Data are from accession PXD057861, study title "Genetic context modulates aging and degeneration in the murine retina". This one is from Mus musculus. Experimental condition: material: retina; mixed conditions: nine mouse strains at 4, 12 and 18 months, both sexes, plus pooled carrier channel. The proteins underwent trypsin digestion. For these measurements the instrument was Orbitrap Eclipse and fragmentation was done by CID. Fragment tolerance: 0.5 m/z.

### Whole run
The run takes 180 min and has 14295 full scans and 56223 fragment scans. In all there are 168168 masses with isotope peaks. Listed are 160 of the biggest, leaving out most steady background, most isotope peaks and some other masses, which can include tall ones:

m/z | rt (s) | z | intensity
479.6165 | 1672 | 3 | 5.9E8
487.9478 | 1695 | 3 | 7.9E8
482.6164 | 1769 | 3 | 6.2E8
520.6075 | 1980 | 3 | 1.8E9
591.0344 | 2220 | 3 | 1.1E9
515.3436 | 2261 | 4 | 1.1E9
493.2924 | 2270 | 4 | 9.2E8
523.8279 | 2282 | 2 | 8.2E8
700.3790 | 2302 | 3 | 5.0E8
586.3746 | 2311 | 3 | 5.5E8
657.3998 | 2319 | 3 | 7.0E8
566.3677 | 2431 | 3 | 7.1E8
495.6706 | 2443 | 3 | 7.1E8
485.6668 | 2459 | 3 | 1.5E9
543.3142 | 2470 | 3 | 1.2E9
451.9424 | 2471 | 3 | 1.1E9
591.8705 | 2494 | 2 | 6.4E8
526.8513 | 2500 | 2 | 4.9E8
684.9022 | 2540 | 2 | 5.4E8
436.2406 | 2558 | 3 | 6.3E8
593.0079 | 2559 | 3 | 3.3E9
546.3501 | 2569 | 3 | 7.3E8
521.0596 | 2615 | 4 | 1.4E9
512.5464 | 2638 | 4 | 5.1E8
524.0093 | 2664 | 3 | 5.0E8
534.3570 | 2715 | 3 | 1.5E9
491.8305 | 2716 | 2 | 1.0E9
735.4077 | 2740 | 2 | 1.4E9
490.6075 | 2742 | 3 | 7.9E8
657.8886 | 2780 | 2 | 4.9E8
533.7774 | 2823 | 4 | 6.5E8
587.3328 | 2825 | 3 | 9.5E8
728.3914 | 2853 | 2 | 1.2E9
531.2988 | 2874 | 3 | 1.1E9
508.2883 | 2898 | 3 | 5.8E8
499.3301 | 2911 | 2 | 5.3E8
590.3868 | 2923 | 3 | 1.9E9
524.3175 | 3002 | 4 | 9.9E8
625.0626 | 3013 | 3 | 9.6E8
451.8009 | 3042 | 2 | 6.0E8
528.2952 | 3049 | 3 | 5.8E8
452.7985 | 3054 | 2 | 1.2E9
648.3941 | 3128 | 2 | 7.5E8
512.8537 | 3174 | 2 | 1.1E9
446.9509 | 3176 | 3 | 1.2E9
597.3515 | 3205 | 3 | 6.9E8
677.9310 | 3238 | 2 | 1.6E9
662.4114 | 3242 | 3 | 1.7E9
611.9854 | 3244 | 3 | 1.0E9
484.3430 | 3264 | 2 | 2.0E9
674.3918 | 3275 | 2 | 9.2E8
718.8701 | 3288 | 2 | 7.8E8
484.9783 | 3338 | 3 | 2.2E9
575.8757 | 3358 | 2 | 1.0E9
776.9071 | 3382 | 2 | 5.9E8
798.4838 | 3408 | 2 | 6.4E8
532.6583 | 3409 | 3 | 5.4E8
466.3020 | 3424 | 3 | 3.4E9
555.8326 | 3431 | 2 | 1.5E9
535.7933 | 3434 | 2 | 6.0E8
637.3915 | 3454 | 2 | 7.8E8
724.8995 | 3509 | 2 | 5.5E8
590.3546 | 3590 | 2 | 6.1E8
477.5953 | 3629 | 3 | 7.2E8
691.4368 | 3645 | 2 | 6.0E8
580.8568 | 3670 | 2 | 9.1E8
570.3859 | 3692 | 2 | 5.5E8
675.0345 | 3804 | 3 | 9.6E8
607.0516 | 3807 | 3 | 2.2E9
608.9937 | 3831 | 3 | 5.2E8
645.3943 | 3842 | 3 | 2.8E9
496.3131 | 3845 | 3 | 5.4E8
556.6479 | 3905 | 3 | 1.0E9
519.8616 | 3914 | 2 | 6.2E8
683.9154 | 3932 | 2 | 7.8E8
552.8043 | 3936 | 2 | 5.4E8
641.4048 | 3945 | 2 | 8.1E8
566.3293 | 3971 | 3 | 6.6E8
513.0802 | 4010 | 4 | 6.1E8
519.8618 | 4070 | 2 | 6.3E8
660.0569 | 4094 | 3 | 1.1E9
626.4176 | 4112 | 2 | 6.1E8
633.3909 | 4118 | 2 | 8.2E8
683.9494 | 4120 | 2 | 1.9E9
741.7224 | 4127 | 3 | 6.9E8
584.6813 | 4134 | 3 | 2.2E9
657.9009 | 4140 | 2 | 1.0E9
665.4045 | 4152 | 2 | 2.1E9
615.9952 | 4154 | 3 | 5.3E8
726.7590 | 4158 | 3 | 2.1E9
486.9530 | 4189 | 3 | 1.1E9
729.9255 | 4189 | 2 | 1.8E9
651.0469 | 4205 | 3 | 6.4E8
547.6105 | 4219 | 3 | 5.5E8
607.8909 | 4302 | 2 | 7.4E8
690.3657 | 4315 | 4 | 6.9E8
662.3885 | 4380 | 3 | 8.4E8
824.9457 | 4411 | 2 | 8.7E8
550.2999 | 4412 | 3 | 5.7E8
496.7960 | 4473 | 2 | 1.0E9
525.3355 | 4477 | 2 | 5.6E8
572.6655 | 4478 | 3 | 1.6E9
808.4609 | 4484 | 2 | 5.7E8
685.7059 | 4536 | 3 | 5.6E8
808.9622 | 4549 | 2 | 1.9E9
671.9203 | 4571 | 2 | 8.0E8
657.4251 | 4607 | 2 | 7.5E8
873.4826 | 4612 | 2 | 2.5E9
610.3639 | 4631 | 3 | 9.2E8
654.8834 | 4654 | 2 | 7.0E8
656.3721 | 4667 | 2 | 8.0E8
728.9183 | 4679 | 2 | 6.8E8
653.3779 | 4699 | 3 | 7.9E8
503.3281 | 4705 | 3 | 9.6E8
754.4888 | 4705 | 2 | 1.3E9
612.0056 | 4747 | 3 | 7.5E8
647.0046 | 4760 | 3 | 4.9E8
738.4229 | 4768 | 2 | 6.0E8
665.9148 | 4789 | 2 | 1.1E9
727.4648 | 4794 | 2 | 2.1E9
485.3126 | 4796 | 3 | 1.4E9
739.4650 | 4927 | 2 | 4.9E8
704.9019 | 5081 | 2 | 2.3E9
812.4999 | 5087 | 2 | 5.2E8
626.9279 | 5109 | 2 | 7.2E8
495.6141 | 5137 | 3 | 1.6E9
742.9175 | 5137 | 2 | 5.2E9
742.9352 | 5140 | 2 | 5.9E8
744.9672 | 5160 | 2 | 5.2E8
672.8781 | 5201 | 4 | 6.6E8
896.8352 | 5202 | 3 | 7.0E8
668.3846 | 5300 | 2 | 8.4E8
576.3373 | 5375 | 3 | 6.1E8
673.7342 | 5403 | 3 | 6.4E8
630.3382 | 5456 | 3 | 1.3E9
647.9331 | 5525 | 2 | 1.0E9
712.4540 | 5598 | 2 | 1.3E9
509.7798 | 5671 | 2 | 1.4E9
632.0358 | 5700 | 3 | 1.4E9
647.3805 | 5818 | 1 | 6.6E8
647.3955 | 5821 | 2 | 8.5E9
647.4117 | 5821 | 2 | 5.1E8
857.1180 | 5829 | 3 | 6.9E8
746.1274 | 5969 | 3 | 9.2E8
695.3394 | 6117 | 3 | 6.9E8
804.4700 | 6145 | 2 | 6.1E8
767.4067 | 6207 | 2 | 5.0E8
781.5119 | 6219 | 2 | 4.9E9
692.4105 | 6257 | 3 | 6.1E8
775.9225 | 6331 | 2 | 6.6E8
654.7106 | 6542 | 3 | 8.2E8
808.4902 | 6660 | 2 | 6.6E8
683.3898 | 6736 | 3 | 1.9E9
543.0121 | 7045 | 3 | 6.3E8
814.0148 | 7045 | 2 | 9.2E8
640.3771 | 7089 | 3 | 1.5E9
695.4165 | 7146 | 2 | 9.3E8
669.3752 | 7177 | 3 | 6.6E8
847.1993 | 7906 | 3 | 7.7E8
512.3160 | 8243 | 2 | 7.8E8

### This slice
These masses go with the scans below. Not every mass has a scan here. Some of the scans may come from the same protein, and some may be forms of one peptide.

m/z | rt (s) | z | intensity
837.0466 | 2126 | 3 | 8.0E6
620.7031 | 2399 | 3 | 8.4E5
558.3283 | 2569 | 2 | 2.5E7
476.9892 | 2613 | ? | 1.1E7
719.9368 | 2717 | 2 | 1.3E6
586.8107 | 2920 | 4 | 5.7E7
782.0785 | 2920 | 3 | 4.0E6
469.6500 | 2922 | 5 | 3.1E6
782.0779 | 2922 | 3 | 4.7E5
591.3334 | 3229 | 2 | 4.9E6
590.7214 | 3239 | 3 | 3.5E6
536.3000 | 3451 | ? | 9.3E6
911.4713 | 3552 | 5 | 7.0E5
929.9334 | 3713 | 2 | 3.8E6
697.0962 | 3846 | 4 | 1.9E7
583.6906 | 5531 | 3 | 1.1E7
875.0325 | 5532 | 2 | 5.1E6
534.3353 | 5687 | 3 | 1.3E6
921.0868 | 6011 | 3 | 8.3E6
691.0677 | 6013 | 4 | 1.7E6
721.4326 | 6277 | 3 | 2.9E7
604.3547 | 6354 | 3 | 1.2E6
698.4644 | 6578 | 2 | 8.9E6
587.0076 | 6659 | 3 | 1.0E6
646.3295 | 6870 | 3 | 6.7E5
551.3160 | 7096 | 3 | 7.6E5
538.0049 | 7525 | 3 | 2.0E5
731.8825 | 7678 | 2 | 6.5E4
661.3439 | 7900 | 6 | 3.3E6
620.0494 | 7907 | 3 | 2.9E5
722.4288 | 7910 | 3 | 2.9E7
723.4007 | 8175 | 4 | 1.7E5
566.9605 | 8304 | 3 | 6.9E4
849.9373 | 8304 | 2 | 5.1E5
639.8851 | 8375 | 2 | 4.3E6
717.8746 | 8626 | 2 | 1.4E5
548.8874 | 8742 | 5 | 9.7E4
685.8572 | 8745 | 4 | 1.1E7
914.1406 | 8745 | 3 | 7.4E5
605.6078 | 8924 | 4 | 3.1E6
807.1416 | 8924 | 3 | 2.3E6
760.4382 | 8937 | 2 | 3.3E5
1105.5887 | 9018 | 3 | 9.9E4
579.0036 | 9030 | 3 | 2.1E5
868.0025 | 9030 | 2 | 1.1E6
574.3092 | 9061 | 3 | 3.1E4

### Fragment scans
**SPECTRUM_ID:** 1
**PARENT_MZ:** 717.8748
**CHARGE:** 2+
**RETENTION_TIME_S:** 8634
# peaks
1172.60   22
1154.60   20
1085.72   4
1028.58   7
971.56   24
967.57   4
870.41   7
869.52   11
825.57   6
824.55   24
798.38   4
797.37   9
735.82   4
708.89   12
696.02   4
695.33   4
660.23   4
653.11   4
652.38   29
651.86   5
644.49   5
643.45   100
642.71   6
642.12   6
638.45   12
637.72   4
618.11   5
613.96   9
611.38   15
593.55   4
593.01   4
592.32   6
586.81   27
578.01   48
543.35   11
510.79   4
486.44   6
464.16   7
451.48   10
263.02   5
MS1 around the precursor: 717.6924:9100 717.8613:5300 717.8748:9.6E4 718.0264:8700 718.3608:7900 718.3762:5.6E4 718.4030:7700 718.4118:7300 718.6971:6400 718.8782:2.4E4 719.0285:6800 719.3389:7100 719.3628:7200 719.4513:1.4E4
Peaks accounted for: y5 (464.16) | y6 (611.38) | y7 (797.37) | y9 (967.57) | b3 (638.45) | b4 (824.55) | b5 (971.56) | b6 (1028.58) | b7 (1085.72) | b8 (1172.60) | b8-18 (1154.60) | parent-18^2 (708.89) | y7 M+1 (798.38) | b4 M+1 (825.57)
Peptide: [+304.2071]-YAVWFGGSML (confidence 0.99)
Source protein: Actin-related protein 3 (Actr3, Q99JY9) (or a close relative)

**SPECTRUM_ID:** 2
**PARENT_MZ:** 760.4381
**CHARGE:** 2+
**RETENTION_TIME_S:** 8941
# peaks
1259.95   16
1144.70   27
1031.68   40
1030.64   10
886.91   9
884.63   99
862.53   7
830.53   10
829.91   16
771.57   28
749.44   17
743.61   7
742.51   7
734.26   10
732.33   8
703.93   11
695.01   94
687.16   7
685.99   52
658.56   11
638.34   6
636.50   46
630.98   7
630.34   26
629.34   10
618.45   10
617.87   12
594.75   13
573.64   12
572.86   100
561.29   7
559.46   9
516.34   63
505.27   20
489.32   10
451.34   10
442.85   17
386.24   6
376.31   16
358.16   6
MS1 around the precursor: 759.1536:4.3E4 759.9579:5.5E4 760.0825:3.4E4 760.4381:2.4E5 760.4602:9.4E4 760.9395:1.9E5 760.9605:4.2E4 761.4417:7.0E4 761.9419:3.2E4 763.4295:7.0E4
Peaks accounted for: y3 (376.31) | y4 (489.32) | y5 (636.50) | y6 (749.44) | y7 (862.53) | y9 (1030.64) | b4 (658.56) | b5 (771.57) | b6 (884.63) | b7 (1031.68) | b8 (1144.70) | b9 (1259.95) | y3-18 (358.16) | y5-18 (618.45) | a3 (559.46)
Peptide: [+304.2071]-NAPAIIFIDEL (confidence 0.99)
Source protein: Transitional endoplasmic reticulum ATPase (Vcp, Q01853) (or a close relative)

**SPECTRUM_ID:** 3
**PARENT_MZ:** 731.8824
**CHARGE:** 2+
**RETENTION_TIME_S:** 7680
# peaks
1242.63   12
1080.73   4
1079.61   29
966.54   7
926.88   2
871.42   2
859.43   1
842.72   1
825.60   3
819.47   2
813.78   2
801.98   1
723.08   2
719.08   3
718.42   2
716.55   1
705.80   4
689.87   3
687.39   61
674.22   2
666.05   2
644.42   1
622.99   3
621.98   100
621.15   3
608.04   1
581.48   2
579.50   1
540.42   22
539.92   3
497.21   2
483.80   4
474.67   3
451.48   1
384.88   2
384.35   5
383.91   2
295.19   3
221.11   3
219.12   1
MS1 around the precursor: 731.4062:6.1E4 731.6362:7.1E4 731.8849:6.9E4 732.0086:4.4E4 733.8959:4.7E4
Peaks accounted for: y2 (221.11) | y3 (384.35) | y4 (497.21) | b4 (718.42) | b5 (819.47) | b6 (966.54) | b7 (1079.61) | b8 (1242.63) | b7 M+1 (1080.73)
Peptide: [+304.2071]-ADINTFIYMA (confidence 0.99)
Source protein: Cullin-5 (Cul5, Q9D5V5)

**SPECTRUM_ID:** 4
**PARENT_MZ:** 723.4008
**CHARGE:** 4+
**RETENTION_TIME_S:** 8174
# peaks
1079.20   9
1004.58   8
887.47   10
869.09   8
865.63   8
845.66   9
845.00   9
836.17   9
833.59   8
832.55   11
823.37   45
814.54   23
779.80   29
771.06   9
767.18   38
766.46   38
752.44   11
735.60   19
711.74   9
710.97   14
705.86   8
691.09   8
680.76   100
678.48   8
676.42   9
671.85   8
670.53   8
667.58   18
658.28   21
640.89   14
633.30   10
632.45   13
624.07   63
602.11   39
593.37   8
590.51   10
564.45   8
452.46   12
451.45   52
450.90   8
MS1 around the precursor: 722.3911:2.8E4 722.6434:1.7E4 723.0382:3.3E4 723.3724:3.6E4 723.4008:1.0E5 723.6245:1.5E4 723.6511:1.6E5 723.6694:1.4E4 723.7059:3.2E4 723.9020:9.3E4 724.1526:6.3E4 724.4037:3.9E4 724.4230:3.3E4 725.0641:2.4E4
Peaks accounted for: y1 (451.45) | y2 (564.45) | y3 (678.48) | y4 (735.60) | y8^2 (602.11) | y11^2 (766.46) | y12^2 (823.37) | y13^2 (887.47) | b4 (832.55) | b6 (1004.58) | b8^2 (624.07) | b9^2 (680.76) | b12^2 (845.00) | b12-18^2 (836.17) | y1 M+1 (452.46)
Peptide: [+304.2071]-DLWLDGNQLSELPQEIGNLK[+304.2071] (confidence 0.99)
Source protein: Leucine-rich repeat-containing protein 1 (Lrrc1, Q80VQ1)

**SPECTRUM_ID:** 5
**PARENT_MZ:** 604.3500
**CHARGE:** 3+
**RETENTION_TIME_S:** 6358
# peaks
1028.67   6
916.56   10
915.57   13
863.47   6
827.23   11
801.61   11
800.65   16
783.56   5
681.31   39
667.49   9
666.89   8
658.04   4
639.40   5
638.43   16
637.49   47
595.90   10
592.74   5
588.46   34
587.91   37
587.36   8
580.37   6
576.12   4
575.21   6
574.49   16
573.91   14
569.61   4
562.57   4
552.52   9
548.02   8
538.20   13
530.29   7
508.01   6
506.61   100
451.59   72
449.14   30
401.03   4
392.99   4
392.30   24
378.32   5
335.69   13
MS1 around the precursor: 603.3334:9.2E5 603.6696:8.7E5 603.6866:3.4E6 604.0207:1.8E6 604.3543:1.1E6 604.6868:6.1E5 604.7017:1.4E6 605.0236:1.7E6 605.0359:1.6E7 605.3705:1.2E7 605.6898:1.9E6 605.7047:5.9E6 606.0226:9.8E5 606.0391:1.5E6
Peaks accounted for: y1 (451.59) | y2 (637.49) | y3 (800.65) | y3^2 (401.03) | y4 (915.57) | y5 (1028.67) | b3^2 (335.69) | b4^2 (392.30) | b5^2 (449.14) | b6^2 (506.61) | b7^2 (587.91) | b8^2 (681.31) | y6-18^2 (562.57) | y2 M+1 (638.43)
Peptide: [+304.2071]-LHDILDYWK[+304.2071] (confidence 0.99)
Source protein: Protein ELFN1 (Elfn1, Q8C8T7) (or a close relative)

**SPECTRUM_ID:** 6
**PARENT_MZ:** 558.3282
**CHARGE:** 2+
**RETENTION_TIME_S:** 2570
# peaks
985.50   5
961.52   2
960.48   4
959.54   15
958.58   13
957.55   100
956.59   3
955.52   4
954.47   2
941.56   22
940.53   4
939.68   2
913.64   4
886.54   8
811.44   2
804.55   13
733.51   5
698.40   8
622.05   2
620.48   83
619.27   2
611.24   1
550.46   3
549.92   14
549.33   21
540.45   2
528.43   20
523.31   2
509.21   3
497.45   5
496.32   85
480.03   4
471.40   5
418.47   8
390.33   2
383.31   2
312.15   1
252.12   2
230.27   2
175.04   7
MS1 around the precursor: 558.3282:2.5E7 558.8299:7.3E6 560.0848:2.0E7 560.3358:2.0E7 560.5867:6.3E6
Peaks accounted for: y1 (175.04) | y2 (312.15) | y3 (383.31) | y4 (496.32) | b3 (620.48) | b4 (733.51) | b5 (804.55) | b6 (941.56) | b6^2 (471.40) | a6 (913.64) | parent-18^2 (549.33) | y4 M+1 (497.45)
Peptide: [+304.2071]-SVELAHR (confidence 0.85)
Source protein: Apolipoprotein B-100 (Apob, E9Q414)

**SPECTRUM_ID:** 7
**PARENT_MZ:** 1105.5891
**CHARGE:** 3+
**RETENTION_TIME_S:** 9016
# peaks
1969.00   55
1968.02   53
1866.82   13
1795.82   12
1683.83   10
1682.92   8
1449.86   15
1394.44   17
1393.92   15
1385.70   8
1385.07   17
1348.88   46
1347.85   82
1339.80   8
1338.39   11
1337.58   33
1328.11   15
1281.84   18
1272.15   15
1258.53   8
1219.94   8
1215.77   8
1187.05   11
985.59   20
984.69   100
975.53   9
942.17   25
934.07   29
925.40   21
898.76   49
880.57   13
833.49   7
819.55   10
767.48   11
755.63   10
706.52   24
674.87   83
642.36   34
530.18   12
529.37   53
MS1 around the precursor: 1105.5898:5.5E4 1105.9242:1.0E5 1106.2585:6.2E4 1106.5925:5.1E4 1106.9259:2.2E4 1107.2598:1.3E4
Peaks accounted for: y5 (529.37) | y6 (642.36) | y7 (755.63) | y13 (1347.85) | y13^2 (674.87) | b3 (767.48) | b4 (880.57) | b11 (1682.92) | b12 (1795.82) | b12^2 (898.76) | b13 (1866.82) | b13^2 (934.07) | b14 (1968.02) | b14^2 (984.69) | b21^2 (1337.58) | b22^2 (1393.92) | b14-18^2 (975.53) | y5 M+1 (530.18) | y13 M+1 (1348.88) | b14 M+1 (1969.00)
Peptide: [+304.2071]-LYWINEDGEEELATPPLDGIILPGVTR (confidence 0.90)
Source protein: Branched-chain-amino-acid aminotransferase, cytosolic (Bcat1, P24288)

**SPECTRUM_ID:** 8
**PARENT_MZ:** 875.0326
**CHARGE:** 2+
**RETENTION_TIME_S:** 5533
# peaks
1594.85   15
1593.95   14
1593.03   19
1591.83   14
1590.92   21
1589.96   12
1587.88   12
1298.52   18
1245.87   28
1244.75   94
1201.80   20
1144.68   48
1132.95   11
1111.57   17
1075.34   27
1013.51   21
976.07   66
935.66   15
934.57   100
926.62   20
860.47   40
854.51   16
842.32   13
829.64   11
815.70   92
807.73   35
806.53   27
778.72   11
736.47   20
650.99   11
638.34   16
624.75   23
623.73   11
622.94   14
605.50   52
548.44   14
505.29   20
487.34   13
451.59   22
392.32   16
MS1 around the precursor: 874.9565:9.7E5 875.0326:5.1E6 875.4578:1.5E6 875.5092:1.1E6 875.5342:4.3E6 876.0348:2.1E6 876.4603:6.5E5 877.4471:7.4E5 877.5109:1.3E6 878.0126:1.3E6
Peaks accounted for: y1 (451.59) | y2 (548.44) | y3 (605.50) | y5 (815.70) | y9 (1244.75) | y9^2 (622.94) | b1 (392.32) | b2 (505.29) | b5 (806.53) | b6 (934.57) | b8 (1144.68) | b9 (1201.80) | y6-17 (926.62) | b2-18 (487.34) | b7-18 (1013.51) | b6 M+1 (935.66) | y9 M+1 (1245.87)
Peptide: [+304.2071]-SLPGFQPIGPK[+304.2071] (confidence 0.99)
Source protein: Purkinje cell protein 2 (Pcp2, P12660)

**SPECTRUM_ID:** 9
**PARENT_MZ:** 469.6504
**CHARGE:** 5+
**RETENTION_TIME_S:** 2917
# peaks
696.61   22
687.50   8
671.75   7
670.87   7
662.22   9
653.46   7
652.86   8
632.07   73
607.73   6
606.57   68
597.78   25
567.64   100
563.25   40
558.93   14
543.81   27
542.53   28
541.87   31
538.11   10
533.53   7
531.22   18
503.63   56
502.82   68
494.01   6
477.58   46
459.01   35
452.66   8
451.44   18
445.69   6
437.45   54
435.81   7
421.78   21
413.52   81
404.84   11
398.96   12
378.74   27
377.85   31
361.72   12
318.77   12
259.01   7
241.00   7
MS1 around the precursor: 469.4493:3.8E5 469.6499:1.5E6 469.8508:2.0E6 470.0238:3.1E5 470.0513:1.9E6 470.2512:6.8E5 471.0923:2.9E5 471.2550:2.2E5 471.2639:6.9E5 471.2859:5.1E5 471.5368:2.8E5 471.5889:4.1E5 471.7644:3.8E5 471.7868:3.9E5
Peaks accounted for: y3^2 (377.85) | y4^2 (413.52) | y5^2 (477.58) | y6^2 (541.87) | y7^2 (606.57) | y7^3 (404.84) | y8^2 (670.87) | b5^2 (437.45) | b6^2 (502.82) | b7^2 (567.64) | b8^2 (632.07) | b9^2 (696.61) | b9-18^2 (687.50)
Peptide: [+304.2071]-RPAEDMEEEQAFK[+304.2071]R (confidence 0.99)
Source protein: Heterogeneous nuclear ribonucleoprotein K (Hnrnpk, P61979)

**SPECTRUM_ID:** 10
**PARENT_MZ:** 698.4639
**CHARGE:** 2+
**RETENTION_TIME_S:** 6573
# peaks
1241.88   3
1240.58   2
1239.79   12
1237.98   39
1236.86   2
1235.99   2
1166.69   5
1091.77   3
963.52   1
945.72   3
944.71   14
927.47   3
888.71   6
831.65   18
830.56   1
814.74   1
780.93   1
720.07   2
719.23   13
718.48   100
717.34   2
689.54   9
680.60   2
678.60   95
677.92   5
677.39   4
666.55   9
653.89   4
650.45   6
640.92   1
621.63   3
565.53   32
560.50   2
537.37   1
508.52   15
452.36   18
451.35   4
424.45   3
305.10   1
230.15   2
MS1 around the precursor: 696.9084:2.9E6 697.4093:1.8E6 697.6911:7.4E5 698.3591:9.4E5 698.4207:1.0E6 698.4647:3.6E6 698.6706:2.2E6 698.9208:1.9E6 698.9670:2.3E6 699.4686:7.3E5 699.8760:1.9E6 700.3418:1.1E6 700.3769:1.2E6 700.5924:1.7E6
Peaks accounted for: y1 (451.35) | y3 (621.63) | y4 (718.48) | y5 (831.65) | y6 (944.71) | b1 (452.36) | b2 (565.53) | b3 (678.60) | a1 (424.45) | a3 (650.45) | parent-18^2 (689.54)
Peptide: [+304.2071]-FIIPGIK[+304.2071] (confidence 0.85); or [+304.2071]-FLIIPGK[+304.2071] (confidence 0.10)
Another sequence also explains some of the peaks.
Source protein: Apolipoprotein B-100 (Apob, E9Q414)

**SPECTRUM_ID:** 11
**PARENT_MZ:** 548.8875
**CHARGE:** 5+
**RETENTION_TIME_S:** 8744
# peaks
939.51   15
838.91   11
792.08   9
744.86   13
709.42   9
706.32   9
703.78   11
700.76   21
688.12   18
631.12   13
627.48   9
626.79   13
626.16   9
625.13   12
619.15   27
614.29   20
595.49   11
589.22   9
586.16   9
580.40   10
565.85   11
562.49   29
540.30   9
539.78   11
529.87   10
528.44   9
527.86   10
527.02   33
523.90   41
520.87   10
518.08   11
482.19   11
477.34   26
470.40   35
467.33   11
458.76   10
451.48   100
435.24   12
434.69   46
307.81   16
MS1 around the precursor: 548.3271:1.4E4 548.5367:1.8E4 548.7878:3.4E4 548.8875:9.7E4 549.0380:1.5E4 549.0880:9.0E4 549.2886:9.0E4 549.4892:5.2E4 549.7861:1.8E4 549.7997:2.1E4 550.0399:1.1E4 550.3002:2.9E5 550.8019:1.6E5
Peaks accounted for: y1 (451.48) | y2 (614.29) | y2^2 (307.81) | y6^2 (523.90) | y7^2 (580.40) | y8^2 (631.12) | y10^2 (744.86) | b2 (477.34) | b5^2 (434.69) | b6 (939.51) | b6^2 (470.40) | b7^2 (527.02) | b9^2 (626.79)
Peptide: [+304.2071]-TAFDEAIAELDTLSEESYK[+304.2071] (confidence 0.99)
Source protein: 14-3-3 protein zeta/delta (Ywhaz, P63101)

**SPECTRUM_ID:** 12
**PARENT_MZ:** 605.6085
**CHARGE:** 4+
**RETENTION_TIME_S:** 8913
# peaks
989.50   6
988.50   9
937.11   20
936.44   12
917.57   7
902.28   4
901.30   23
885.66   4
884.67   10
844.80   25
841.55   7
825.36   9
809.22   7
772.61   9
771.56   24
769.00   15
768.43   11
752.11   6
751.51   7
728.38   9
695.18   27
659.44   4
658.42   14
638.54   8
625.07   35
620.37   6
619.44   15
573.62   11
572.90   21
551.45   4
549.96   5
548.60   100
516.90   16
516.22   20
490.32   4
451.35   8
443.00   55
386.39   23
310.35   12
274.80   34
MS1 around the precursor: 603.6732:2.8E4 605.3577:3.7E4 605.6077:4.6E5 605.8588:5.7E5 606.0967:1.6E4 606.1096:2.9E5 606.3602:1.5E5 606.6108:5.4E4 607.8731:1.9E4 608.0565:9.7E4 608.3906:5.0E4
Against scan 2, this peptide measures about 899.54 Da heavier. Shared peaks include that scan's b4, b5 and b6.
Peaks accounted for: y1 (451.35) | y2 (548.60) | y2^2 (274.80) | y3 (619.44) | y3^2 (310.35) | y9^2 (638.54) | y11^2 (768.43) | y12^2 (825.36) | b2 (490.32) | b4 (658.42) | b5 (771.56) | b5^2 (386.39) | b6 (884.67) | b6^2 (443.00) | b8^2 (572.90) | b11^2 (751.51) | b12^2 (809.22) | b13^2 (844.80) | b14^2 (901.30) | b15^2 (936.44) | y10^2 or b10^2 (695.18) | y3 M+1 (620.37) | b4 M+1 (659.44) | b5 M+1 (772.61) | b6 M+1 (885.66)
Peptide: [+304.2071]-NAPAIIFIDELDAIAPK[+304.2071] (confidence 0.99)
Source protein: Transitional endoplasmic reticulum ATPase (Vcp, Q01853)

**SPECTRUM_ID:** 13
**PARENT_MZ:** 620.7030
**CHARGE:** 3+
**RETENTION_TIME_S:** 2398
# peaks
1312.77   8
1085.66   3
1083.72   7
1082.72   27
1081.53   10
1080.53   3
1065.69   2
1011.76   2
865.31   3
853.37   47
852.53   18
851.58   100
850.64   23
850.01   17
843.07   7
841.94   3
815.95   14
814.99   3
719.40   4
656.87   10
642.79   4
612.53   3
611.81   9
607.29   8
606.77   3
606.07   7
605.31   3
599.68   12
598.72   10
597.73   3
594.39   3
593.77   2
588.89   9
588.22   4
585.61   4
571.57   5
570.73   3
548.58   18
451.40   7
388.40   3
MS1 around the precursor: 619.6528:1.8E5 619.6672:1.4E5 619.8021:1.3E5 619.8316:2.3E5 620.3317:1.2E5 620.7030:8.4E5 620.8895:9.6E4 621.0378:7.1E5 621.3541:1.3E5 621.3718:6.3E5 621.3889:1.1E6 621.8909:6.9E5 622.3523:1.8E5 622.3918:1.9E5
Peaks accounted for: y1 (451.40) | y2 (548.58) | y5^2 (388.40) | y9^2 (571.57) | b4 (719.40) | b8 (1085.66) | b10^2 (607.29) | b11 (1312.77) | b11^2 (656.87) | b10-18^2 or b10-17^2 (598.72)
Peptide: [+304.2071]-SNGRPPTAGAVPK[+304.2071] (confidence 0.90)
Source protein: Mechanosensitive cation channel TMEM63B (Tmem63b, Q3TWI9)

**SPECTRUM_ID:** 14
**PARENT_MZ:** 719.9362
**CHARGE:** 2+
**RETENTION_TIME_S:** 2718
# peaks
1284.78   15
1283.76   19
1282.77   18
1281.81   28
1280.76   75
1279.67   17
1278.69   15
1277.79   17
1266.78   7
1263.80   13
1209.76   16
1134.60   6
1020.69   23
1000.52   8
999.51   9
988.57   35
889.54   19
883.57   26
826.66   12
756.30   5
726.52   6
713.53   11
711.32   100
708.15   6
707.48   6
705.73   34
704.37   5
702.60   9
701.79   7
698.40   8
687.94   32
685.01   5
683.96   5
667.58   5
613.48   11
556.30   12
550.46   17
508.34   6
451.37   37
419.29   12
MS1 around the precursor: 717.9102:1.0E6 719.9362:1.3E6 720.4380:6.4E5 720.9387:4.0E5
Peaks accounted for: y1 (451.37) | y2 (550.46) | y3 (713.53) | y4 (826.66) | y5 (883.57) | y6 (1020.69) | b1 (419.29) | b2 (556.30) | b3 (613.48) | b4 (726.52) | b5 (889.54) | b6 (988.57) | a4 (698.40) | parent-18^2 (711.32)
Peptide: [+304.2071]-NHGLYVK[+304.2071] (confidence 0.99)
Source protein: Neutral alpha-glucosidase AB (Ganab, Q8BHN3)

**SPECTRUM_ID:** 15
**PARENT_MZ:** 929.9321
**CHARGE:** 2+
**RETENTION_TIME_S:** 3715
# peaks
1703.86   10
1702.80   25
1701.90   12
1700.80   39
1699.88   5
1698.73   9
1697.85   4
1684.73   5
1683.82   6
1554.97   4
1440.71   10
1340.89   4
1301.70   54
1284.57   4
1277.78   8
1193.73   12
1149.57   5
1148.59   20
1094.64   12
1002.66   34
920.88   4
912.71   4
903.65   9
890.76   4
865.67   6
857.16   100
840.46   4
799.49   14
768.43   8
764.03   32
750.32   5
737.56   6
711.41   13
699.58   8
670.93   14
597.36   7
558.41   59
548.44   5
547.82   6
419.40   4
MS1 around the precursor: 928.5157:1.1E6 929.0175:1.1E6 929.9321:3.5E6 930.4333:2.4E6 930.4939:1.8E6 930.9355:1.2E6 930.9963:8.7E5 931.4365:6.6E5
Peaks accounted for: y4 (558.41) | y10 (1148.59) | y11 (1277.78) | y12 (1440.71) | b1 (419.40) | b3 (711.41) | b4 (768.43) | b6 (1002.66) | b9 (1301.70) | y7-17 (840.46) | b4-18 (750.32) | b9-17 (1284.57) | a5 (903.65) | parent-18^2 (920.88) | y10 M+1 (1149.57)
Peptide: [+304.2071]-NYEGYAPSDGYYR (confidence 0.99)
Source protein: Synaptic vesicle glycoprotein 2B (Sv2b, Q8BG39)

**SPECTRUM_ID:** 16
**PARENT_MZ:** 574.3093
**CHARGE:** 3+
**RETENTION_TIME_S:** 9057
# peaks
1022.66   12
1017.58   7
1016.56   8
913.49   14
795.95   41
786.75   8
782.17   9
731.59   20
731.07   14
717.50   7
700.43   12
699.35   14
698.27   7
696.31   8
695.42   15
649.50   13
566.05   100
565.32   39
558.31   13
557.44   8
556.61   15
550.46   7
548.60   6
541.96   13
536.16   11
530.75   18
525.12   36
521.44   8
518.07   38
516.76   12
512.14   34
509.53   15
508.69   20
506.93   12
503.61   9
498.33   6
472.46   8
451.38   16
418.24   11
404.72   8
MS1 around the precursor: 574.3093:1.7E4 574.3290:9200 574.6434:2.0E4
Peaks accounted for: y5 (699.35) | y7 (913.49) | b1 (418.24) | b3 (695.42) | b6 (1022.66) | b6^2 (512.14) | b8^2 (649.50) | b9^2 (731.07) | b3 M+1 (696.31)
Peptide: [+304.2071]-LYNLDVFQYEL (confidence 0.70)
Source protein: Neutral alpha-glucosidase AB (Ganab, Q8BHN3), if the peptide is right

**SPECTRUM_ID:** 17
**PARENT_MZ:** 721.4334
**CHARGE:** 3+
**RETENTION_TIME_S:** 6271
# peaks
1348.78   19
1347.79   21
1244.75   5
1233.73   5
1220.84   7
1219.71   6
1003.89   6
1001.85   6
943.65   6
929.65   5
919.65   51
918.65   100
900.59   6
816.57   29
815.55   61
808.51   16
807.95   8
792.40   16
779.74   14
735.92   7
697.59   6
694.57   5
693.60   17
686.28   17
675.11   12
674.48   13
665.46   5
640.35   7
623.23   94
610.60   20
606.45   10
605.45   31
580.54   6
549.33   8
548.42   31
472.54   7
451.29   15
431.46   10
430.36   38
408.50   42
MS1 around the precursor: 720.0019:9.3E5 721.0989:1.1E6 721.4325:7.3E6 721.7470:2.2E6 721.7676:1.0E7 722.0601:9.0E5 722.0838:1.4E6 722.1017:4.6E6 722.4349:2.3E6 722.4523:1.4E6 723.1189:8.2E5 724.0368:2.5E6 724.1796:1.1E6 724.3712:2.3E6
Against scan 8, this peptide measures about 413.23 Da heavier. The peaks in common include that scan's y1, y2, y3, y5, y9 and y9^2. Shifted by that mass: scan 8's b2 to 918.65 (b6 here), b5 to 1219.71 (b9 here), b6 to 1347.79 (b10 here).
Peaks accounted for: y1 (451.29) | y2 (548.42) | y3 (605.45) | y5 (815.55) | y5^2 (408.50) | y6 (943.65) | y6^2 (472.54) | y9 (1244.75) | y9^2 (623.23) | b6 (918.65) | b9 (1219.71) | b9^2 (610.60) | b10 (1347.79) | b10^2 (674.48) | b13^2 (807.95) | b6-18 (900.59) | b10-18^2 (665.46) | b12^2 or y12^2 (779.74) | y2 M+1 (549.33) | y3 M+1 (606.45) | y5 M+1 (816.57) | b6 M+1 (919.65) | b10 M+1 (1348.78)
Peptide: [+304.2071]-VTVNSLPGFQPIGPK[+304.2071] (confidence 0.99)
Source protein: Purkinje cell protein 2 (Pcp2, P12660)

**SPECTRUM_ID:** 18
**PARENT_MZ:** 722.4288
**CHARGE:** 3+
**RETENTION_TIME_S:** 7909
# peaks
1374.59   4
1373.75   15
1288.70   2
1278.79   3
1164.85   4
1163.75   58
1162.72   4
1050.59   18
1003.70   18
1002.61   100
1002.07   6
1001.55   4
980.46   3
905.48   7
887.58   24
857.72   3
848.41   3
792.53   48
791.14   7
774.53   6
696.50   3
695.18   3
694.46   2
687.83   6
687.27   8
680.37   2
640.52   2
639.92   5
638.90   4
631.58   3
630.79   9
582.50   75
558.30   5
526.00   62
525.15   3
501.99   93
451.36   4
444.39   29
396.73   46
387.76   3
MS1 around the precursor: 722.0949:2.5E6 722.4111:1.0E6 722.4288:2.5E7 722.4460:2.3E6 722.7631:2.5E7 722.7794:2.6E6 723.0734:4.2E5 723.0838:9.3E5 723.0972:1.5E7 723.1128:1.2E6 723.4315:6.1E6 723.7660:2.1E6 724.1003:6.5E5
Peaks accounted for: y1 (451.36) | y4 (792.53) | y4^2 (396.73) | y5 (905.48) | y6 (1002.61) | y6^2 (501.99) | y7^2 (558.30) | y8 (1278.79) | y8^2 (639.92) | y9^2 (696.50) | b4 (774.53) | b5 (887.58) | b6 (1050.59) | b6^2 (526.00) | b7 (1163.75) | b7^2 (582.50) | b5^2 or y5-18^2 (444.39) | b8^2 or y8-18^2 (630.79) | b9^2 or y9-18^2 (687.27) | b9 or y9-18 (1373.75) | y6 M+1 (1003.70) | b7 M+1 (1164.85)
Peptide: [+304.2071]-LDQLIYIPLPDEK[+304.2071] (confidence 0.99)
Source protein: Transitional endoplasmic reticulum ATPase (Vcp, Q01853)

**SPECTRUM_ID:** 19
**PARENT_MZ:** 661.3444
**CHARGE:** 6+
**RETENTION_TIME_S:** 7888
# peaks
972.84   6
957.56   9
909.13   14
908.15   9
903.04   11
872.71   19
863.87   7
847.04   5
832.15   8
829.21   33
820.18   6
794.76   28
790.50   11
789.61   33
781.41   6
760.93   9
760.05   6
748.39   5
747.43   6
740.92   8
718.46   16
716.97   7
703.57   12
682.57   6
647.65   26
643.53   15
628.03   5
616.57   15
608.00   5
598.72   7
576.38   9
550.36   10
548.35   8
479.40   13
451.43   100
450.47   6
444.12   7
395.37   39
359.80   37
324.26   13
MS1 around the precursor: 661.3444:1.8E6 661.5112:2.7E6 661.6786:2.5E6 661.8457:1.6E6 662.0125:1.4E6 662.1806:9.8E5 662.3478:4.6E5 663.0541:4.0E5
Peaks accounted for: y1 (451.43) | y2 (550.36) | y8^2 (616.57) | y12^2 (829.21) | y13^2 (872.71) | y14^2 (908.15) | b3 (576.38) | b5 (718.46) | b5^2 (359.80) | b6 (789.61) | b6^2 (395.37) | b8 (957.56) | b8^2 (479.40) | a3 (548.35) | b4 or y3-17 (647.65) | b6 M+1 (790.50)
Peptide: [+304.2071]-AEAAAAPAPAAGPGQMSFTFASPTQVFFDSANVK[+304.2071] (confidence 0.90)
Source protein: ATP synthase F(1) complex subunit delta, mitochondrial (Atp5f1d, Q9D3D9)

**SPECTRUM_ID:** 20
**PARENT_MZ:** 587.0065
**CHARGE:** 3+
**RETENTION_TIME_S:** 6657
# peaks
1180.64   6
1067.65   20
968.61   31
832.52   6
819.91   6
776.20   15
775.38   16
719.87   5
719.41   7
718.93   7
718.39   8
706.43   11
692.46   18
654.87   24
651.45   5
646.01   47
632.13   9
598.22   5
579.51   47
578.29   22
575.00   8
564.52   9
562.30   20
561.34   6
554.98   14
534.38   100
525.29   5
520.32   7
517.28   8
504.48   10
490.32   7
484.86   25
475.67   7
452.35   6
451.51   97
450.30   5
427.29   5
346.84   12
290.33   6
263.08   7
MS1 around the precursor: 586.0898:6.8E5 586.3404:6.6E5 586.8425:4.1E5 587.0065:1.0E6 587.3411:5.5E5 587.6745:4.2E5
Peaks accounted for: y1 (451.51) | y2 (579.51) | y2^2 (290.33) | y3^2 (346.84) | b3 (520.32) | b4 (706.43) | b5^2 (427.29) | b6 (968.61) | b6^2 (484.86) | b7 (1067.65) | b7^2 (534.38) | b8 (1180.64) | b9^2 (654.87) | b7-18^2 (525.29) | b9-18^2 (646.01) | y3 or y9^2 (692.46) | y1 M+1 (452.35)
Peptide: [+304.2071]-ASGWFDVLQK[+304.2071] (confidence 0.99)
Source protein: Huntingtin (Htt, P42859)

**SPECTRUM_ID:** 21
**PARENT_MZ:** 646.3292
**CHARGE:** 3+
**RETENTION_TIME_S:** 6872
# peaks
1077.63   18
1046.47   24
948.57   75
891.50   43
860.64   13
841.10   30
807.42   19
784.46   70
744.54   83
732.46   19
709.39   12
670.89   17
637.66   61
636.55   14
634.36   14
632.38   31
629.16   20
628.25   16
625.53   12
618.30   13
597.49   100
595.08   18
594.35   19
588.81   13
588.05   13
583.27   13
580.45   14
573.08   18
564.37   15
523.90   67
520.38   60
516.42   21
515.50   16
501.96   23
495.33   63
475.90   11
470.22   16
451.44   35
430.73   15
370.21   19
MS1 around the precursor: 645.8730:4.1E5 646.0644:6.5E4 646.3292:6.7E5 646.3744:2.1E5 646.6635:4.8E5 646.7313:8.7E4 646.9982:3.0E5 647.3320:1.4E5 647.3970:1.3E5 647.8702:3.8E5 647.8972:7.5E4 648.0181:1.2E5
Peaks accounted for: y3 (370.21) | y6 (744.54) | y8 (948.57) | y9 (1077.63) | y12^2 (709.39) | b3 (520.38) | b5 (732.46) | b6 (860.64) | b7^2 (495.33) | b8 (1046.47) | b8^2 (523.90) | b10^2 (670.89) | b12^2 (784.46) | b13^2 (841.10) | y10-18^2 (594.35) | y5 or b9^2 (597.49) | y7 or b14^2 (891.50)
Peptide: [+304.2071]-AGSPDQEGFFNLLTH (confidence 0.99)
Source protein: Purkinje cell protein 2 (Pcp2, P12660)

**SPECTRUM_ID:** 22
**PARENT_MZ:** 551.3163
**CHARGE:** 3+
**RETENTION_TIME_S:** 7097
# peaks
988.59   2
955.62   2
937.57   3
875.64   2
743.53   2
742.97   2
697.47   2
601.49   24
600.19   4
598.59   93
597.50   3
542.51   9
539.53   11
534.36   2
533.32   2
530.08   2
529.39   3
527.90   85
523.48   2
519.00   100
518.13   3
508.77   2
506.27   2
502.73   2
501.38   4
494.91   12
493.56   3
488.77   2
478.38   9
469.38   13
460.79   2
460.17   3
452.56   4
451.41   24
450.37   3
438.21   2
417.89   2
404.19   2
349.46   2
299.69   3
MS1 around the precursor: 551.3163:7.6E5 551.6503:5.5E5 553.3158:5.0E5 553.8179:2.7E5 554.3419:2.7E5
Peaks accounted for: y1 (451.41) | y2 (598.59) | y3 (697.47) | y3^2 (349.46) | y5^2 (450.37) | b5 (955.62) | b5^2 (478.38) | b6^2 (527.90) | b7^2 (601.49) | b5-18 (937.57) | b5-18^2 (469.38) | b6-18^2 (519.00) | a2 (539.53) | y1 M+1 (452.56)
Peptide: [+304.2071]-DFWTTVFK[+304.2071] (confidence 0.98)
Source protein: Trafficking protein particle complex subunit 6B (Trappc6b, Q9D289)

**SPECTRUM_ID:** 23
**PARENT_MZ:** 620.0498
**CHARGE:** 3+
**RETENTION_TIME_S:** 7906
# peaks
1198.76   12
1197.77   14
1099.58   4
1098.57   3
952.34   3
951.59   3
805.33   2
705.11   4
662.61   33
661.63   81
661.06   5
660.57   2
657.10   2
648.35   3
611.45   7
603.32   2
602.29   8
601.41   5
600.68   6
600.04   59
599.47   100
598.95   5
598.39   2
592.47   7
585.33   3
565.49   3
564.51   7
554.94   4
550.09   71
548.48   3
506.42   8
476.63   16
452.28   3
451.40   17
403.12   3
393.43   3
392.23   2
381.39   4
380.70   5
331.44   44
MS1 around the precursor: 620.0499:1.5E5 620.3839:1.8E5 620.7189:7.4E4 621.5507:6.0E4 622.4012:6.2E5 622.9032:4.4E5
Peaks accounted for: y1 (451.40) | y2 (564.51) | y3 (661.63) | y3^2 (331.44) | b6 (951.59) | b6^2 (476.63) | b7 (1098.57) | b7^2 (550.09) | b8 (1197.77) | b8^2 (599.47) | y1 M+1 (452.28) | y2 M+1 (565.49) | y3 M+1 (662.61) | b8 M+1 (1198.76)
Peptide: [+304.2071]-ATLDVFFVPLK[+304.2071] (confidence 0.99)
Source protein: CDKN2A-interacting protein (Cdkn2aip, Q8BI72)

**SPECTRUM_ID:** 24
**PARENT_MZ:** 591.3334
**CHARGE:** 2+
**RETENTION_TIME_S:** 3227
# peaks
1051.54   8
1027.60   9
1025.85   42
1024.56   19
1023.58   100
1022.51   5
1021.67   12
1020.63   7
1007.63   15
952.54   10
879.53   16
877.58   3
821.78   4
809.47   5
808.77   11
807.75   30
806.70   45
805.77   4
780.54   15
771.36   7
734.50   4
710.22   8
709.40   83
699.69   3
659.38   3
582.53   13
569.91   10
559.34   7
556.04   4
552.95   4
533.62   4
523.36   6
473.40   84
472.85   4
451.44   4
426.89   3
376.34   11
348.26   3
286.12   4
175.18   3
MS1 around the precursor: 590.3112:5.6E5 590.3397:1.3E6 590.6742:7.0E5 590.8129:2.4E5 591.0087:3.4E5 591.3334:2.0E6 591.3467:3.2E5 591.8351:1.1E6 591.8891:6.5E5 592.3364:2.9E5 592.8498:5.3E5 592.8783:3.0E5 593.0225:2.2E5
Peaks accounted for: y1 (175.18) | y4 (473.40) | y6 (659.38) | y7 (806.70) | b1 (376.34) | b2 (523.36) | b4 (709.40) | b5 (780.54) | b6 (879.53) | b7 (1007.63) | a1 (348.26) | parent-18^2 (582.53) | b4 M+1 (710.22) | y7 M+1 (807.75)
Peptide: [+304.2071]-AFADAVQR (confidence 0.99)
Source protein: Far upstream element-binding protein 2 (Khsrp, Q3U0V1)

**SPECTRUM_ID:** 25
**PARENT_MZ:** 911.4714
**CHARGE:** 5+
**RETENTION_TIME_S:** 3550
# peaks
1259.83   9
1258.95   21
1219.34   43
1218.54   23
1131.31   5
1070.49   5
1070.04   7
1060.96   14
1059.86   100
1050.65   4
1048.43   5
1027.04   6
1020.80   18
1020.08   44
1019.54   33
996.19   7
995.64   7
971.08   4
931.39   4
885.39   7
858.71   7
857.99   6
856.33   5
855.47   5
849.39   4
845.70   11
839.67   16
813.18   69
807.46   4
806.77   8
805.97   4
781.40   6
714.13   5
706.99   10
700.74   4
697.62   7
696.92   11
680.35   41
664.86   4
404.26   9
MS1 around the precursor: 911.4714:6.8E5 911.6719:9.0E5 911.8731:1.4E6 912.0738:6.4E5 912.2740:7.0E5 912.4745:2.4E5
Peaks accounted for: y12^2 (971.08) | y13^2 (1019.54) | y14^2 (1070.04) | y17^2 (1218.54) | y17^3 (813.18) | b1 (404.26) | b7^2 (696.92) | b14^2 (995.64) | b15^2 (1059.86) | b19^2 (1258.95) | b10^2 or b5 (845.70)
Peptide: [+304.2071]-VPQESK[+304.2071]DPAEGN[+0.9840]GAQPEATPGDGDK[+304.2071]PEETQEK[+304.2071] (confidence 0.85)
Source protein: Neutral alpha-glucosidase AB (Ganab, Q8BHN3)

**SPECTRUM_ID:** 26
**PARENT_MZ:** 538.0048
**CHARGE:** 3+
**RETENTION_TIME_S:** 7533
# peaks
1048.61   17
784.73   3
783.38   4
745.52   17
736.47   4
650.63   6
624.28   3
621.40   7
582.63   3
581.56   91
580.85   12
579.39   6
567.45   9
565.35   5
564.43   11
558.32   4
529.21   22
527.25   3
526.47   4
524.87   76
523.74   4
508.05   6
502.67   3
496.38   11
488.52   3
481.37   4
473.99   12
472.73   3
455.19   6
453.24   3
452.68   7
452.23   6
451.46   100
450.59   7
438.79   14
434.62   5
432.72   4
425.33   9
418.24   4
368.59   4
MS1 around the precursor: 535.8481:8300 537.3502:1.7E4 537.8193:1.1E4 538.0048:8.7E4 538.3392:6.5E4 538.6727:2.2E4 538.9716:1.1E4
Peaks accounted for: y1 (451.46) | y2 (564.43) | y3 (621.40) | y4 (736.47) | b1 (418.24) | b4 (745.52) | b5^2 (438.79) | b6^2 (496.38) | b7 (1048.61) | b7^2 (524.87) | b8^2 (581.56) | y5-18^2 (425.33) | y2 M+1 (565.35)
Peptide: [+304.2071]-LLTLMDGLK[+304.2071] (confidence 0.99)
Source protein: Transitional endoplasmic reticulum ATPase (Vcp, Q01853)

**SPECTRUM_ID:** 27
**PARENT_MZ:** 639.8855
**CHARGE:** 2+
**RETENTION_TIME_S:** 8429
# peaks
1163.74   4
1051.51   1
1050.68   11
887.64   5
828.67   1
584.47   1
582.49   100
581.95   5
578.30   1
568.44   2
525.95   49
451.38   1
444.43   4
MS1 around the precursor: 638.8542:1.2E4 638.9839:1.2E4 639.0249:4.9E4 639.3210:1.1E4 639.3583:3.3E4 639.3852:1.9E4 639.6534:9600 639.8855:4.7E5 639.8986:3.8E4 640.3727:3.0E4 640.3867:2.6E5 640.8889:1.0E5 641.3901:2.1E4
Against scan 18, the neutral mass is about 886.51 Da lighter. The peaks in common include that scan's b5, b6 and b7.
Peaks accounted for: b5 (887.64) | b6 (1050.68) | b7 (1163.74) | b6 M+1 (1051.51)
Peptide: [+304.2071]-LDQLIYIP (confidence 0.90)
Source protein: Transitional endoplasmic reticulum ATPase (Vcp, Q01853)

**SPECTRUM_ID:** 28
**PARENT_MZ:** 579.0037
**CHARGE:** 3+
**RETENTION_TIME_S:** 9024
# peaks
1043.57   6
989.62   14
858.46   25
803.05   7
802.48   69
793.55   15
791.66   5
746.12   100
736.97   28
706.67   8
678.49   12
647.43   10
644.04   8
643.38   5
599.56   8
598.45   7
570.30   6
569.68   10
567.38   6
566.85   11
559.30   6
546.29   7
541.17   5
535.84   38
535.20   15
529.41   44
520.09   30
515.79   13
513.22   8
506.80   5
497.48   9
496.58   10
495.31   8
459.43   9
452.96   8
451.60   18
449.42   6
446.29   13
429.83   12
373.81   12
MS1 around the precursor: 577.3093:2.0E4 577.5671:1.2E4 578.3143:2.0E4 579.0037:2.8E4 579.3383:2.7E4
Peaks accounted for: y4 (449.42) | y5 (520.09) | y7 (678.49) | y8 (791.66) | y10 (989.62) | b3 (647.43) | b4^2 (373.81) | b7^2 (529.41) | b10^2 (644.04) | b12^2 (746.12) | b13^2 (802.48) | y6-18 (559.30) | b9-18^2 (599.56) | b12-18^2 (736.97) | b13-18^2 (793.55)
Peptide: [+304.2071]-QVDVPTLTGAFGIL (confidence 0.90)
Source protein: ATP synthase F(1) complex subunit delta, mitochondrial (Atp5f1d, Q9D3D9)

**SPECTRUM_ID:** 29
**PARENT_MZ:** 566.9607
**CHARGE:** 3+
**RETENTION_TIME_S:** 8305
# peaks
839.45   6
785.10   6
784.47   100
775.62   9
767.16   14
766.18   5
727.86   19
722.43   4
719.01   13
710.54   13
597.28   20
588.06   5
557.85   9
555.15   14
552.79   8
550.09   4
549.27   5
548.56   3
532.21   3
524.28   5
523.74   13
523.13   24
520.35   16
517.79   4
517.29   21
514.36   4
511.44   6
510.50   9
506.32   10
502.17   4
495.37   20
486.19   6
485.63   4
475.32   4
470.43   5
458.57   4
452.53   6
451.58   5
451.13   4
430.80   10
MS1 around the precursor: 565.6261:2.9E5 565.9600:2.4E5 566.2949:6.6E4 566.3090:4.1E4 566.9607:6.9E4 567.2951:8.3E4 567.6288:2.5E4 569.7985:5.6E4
Compared with scan 21, the neutral mass is about 238.11 Da lighter. Shared peaks include scan 21's b3, b7^2, b8^2 and b12^2. Moved by the same mass: that scan's y6 to 506.32 (y4 here), y8 to 710.54 (y6 here), y9 to 839.45 (y7 here).
Peaks accounted for: y4 (506.32) | y6 (710.54) | y7 (839.45) | b3 (520.35) | b6^2 (430.80) | b7^2 (495.37) | b8^2 (523.74) | b9^2 (597.28) | b11^2 (727.86) | b12^2 (784.47) | b11-18^2 (719.01) | b12-18^2 (775.62)
Peptide: [+304.2071]-AGSPDQEGFFNLL (confidence 0.90)
Source protein: Purkinje cell protein 2 (Pcp2, P12660)

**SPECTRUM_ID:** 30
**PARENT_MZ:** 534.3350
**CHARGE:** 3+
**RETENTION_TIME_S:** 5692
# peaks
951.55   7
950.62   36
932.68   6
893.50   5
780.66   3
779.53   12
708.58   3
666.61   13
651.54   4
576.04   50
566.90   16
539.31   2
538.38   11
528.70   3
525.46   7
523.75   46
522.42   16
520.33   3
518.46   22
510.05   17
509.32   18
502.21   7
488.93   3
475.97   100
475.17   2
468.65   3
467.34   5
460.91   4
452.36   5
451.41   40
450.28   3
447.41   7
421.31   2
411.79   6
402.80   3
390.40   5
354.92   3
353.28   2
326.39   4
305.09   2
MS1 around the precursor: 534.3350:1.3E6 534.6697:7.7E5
Peaks accounted for: y1 (451.41) | y2 (538.38) | y3 (651.54) | y3^2 (326.39) | y4 (708.58) | y4^2 (354.92) | y5^2 (411.79) | b3 (666.61) | b4 (779.53) | b4^2 (390.40) | b5 (893.50) | b5^2 (447.41) | b6 (950.62) | b6^2 (475.97) | b8^2 (576.04) | y2-18 (520.33) | b8-18^2 (566.90) | y1 M+1 (452.36) | y2 M+1 (539.31) | b4 M+1 (780.66) | b6 M+1 (951.55)
Peptide: [+304.2071]-TLFINGISK[+304.2071] (confidence 0.99)
Source protein: Mechanosensitive cation channel TMEM63B (Tmem63b, Q3TWI9)

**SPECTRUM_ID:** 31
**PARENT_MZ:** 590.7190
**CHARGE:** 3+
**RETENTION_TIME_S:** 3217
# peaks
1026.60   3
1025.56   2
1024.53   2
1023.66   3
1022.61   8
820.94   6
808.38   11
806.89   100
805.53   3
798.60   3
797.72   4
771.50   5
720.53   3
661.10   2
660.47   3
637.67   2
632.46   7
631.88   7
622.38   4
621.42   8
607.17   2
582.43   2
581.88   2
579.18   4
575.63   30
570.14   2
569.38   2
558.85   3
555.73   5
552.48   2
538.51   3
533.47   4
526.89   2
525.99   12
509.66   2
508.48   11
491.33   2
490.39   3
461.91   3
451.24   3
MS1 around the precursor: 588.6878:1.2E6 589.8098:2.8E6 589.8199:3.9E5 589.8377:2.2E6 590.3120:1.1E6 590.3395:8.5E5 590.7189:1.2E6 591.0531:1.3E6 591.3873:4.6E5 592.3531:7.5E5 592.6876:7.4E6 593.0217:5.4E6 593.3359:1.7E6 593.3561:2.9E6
Peaks accounted for: y1 (451.24) | y2 (508.48) | y3 (621.42) | y4 (720.53) | b5^2 (525.99) | b6^2 (575.63) | b7^2 (631.88) | b8^2 (660.47) | y2 M+1 (509.66) | y3 M+1 (622.38)
Peptide: [+304.2071]-K[+304.2071]NAGAVIGK[+304.2071] (confidence 0.99)
Source protein: Heterogeneous nuclear ribonucleoprotein K (Hnrnpk, P61979)

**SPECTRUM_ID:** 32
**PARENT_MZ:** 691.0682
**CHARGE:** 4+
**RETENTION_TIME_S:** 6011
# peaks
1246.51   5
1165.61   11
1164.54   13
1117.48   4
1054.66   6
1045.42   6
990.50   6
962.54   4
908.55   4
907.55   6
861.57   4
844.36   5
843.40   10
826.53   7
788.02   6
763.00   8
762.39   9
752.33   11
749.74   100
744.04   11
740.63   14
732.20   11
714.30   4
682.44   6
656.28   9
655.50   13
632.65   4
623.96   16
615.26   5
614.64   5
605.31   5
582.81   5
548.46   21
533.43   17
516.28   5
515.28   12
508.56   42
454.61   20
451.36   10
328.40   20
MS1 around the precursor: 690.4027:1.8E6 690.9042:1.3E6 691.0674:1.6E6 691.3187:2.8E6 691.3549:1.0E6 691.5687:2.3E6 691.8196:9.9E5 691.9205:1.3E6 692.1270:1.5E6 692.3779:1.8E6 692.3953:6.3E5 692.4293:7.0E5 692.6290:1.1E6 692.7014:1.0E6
Peaks accounted for: y1 (451.36) | y2 (508.56) | y3 (655.50) | y3^2 (328.40) | y11^2 (749.74) | b4 (533.43) | b9 (1117.48) | b4-18 (515.28) | b10-18^2 (623.96) | b4-18 M+1 (516.28)
Peptide: [+42.0106]-METEQPEETFPNTETNGEFGK[+304.2071] (confidence 0.90)
Source protein: Heterogeneous nuclear ribonucleoprotein K (Hnrnpk, P61979)

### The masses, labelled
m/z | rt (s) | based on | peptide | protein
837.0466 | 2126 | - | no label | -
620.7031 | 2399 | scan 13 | [+304.2071]-SNGRPPTAGAVPK[+304.2071] | Tmem63b
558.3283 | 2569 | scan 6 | [+304.2071]-SVELAHR | Apob
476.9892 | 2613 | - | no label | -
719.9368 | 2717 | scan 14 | [+304.2071]-NHGLYVK[+304.2071] | Ganab
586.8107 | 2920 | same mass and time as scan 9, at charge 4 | [+304.2071]-RPAEDMEEEQAFK[+304.2071]R | Hnrnpk
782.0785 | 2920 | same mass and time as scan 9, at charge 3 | [+304.2071]-RPAEDMEEEQAFK[+304.2071]R | Hnrnpk
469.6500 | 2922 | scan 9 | [+304.2071]-RPAEDMEEEQAFK[+304.2071]R | Hnrnpk
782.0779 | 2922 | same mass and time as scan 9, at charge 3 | [+304.2071]-RPAEDMEEEQAFK[+304.2071]R | Hnrnpk
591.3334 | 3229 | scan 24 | [+304.2071]-AFADAVQR | Khsrp
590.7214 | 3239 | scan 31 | [+304.2071]-K[+304.2071]NAGAVIGK[+304.2071] | Hnrnpk
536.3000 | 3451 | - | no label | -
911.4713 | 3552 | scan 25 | [+304.2071]-VPQESK[+304.2071]DPAEGN[+0.9840]GAQPEATPGDGDK[+304.2071]PEETQEK[+304.2071] | Ganab
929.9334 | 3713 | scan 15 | [+304.2071]-NYEGYAPSDGYYR | Sv2b
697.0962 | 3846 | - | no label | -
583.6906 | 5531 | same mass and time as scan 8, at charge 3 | [+304.2071]-SLPGFQPIGPK[+304.2071] | Pcp2
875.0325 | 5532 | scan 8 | [+304.2071]-SLPGFQPIGPK[+304.2071] | Pcp2
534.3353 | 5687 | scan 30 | [+304.2071]-TLFINGISK[+304.2071] | Tmem63b
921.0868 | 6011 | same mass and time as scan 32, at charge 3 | [+42.0106]-METEQPEETFPNTETNGEFGK[+304.2071] | Hnrnpk
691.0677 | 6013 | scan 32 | [+42.0106]-METEQPEETFPNTETNGEFGK[+304.2071] | Hnrnpk
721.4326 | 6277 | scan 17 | [+304.2071]-VTVNSLPGFQPIGPK[+304.2071] | Pcp2
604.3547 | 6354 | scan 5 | [+304.2071]-LHDILDYWK[+304.2071] | Elfn1 (or a close relative)
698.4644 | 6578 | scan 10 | [+304.2071]-FIIPGIK[+304.2071] | Apob
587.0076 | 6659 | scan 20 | [+304.2071]-ASGWFDVLQK[+304.2071] | Htt
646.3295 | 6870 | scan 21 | [+304.2071]-AGSPDQEGFFNLLTH | Pcp2
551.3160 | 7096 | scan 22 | [+304.2071]-DFWTTVFK[+304.2071] | Trappc6b
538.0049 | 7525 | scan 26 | [+304.2071]-LLTLMDGLK[+304.2071] | Vcp
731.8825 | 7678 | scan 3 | [+304.2071]-ADINTFIYMA | Cul5
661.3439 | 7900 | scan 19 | [+304.2071]-AEAAAAPAPAAGPGQMSFTFASPTQVFFDSANVK[+304.2071] | Atp5f1d
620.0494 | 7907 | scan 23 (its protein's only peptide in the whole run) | [+304.2071]-ATLDVFFVPLK[+304.2071] | Cdkn2aip (rests on one peptide)
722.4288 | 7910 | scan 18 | [+304.2071]-LDQLIYIPLPDEK[+304.2071] | Vcp
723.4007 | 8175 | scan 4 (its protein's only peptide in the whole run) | [+304.2071]-DLWLDGNQLSELPQEIGNLK[+304.2071] | Lrrc1 (rests on one peptide)
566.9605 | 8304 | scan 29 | [+304.2071]-AGSPDQEGFFNLL | Pcp2
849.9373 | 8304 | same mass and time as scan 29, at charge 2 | [+304.2071]-AGSPDQEGFFNLL | Pcp2
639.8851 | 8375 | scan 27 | [+304.2071]-LDQLIYIP | Vcp
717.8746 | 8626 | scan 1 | [+304.2071]-YAVWFGGSML | Actr3 (or a close relative)
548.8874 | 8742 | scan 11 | [+304.2071]-TAFDEAIAELDTLSEESYK[+304.2071] | Ywhaz
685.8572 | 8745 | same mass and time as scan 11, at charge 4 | [+304.2071]-TAFDEAIAELDTLSEESYK[+304.2071] | Ywhaz
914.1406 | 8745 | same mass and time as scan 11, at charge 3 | [+304.2071]-TAFDEAIAELDTLSEESYK[+304.2071] | Ywhaz
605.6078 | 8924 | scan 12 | [+304.2071]-NAPAIIFIDELDAIAPK[+304.2071] | Vcp
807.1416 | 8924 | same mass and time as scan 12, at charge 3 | [+304.2071]-NAPAIIFIDELDAIAPK[+304.2071] | Vcp
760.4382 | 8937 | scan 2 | [+304.2071]-NAPAIIFIDEL | Vcp (or a close relative)
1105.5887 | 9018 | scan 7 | [+304.2071]-LYWINEDGEEELATPPLDGIILPGVTR | Bcat1
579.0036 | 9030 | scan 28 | [+304.2071]-QVDVPTLTGAFGIL | Atp5f1d
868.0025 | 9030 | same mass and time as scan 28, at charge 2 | [+304.2071]-QVDVPTLTGAFGIL | Atp5f1d
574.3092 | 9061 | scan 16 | [+304.2071]-LYNLDVFQYEL (uncertain) | Ganab, if the peptide is right

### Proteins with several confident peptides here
- Scans 2, 12, 18, 26 and 27: 5 peptides of Transitional endoplasmic reticulum ATPase (Vcp, Q01853). These scans cover residues 296-312, 328-336 and 639-651 of its 806 residues. 1 of the peptides could also come from a close relative.
- Scans 6 and 10: 2 peptides of Apolipoprotein B-100 (Apob, E9Q414). These scans cover residues 2360-2366 and 3720-3726 of its 4505 residues.
- Scans 8, 17, 21 and 29: 4 peptides of Purkinje cell protein 2 (Pcp2, P12660). These scans cover residues 2-16 and 67-81 of its 120 residues.
- Scans 9, 31 and 32: 3 peptides of Heterogeneous nuclear ribonucleoprotein K (Hnrnpk, P61979). These scans cover residues 1-35 and 52-60 of its 463 residues.
- Scans 13 and 30: 2 peptides of Mechanosensitive cation channel TMEM63B (Tmem63b, Q3TWI9). These scans cover residues 241-249 and 755-767 of its 832 residues.
- Scans 14 and 25: 2 peptides of Neutral alpha-glucosidase AB (Ganab, Q8BHN3). These scans cover residues 186-217 and 485-491 of its 944 residues. Scan 16 may belong here too.
- Scans 19 and 28: 2 peptides of ATP synthase F(1) complex subunit delta, mitochondrial (Atp5f1d, Q9D3D9). These scans cover residues 23-70 of its 168 residues.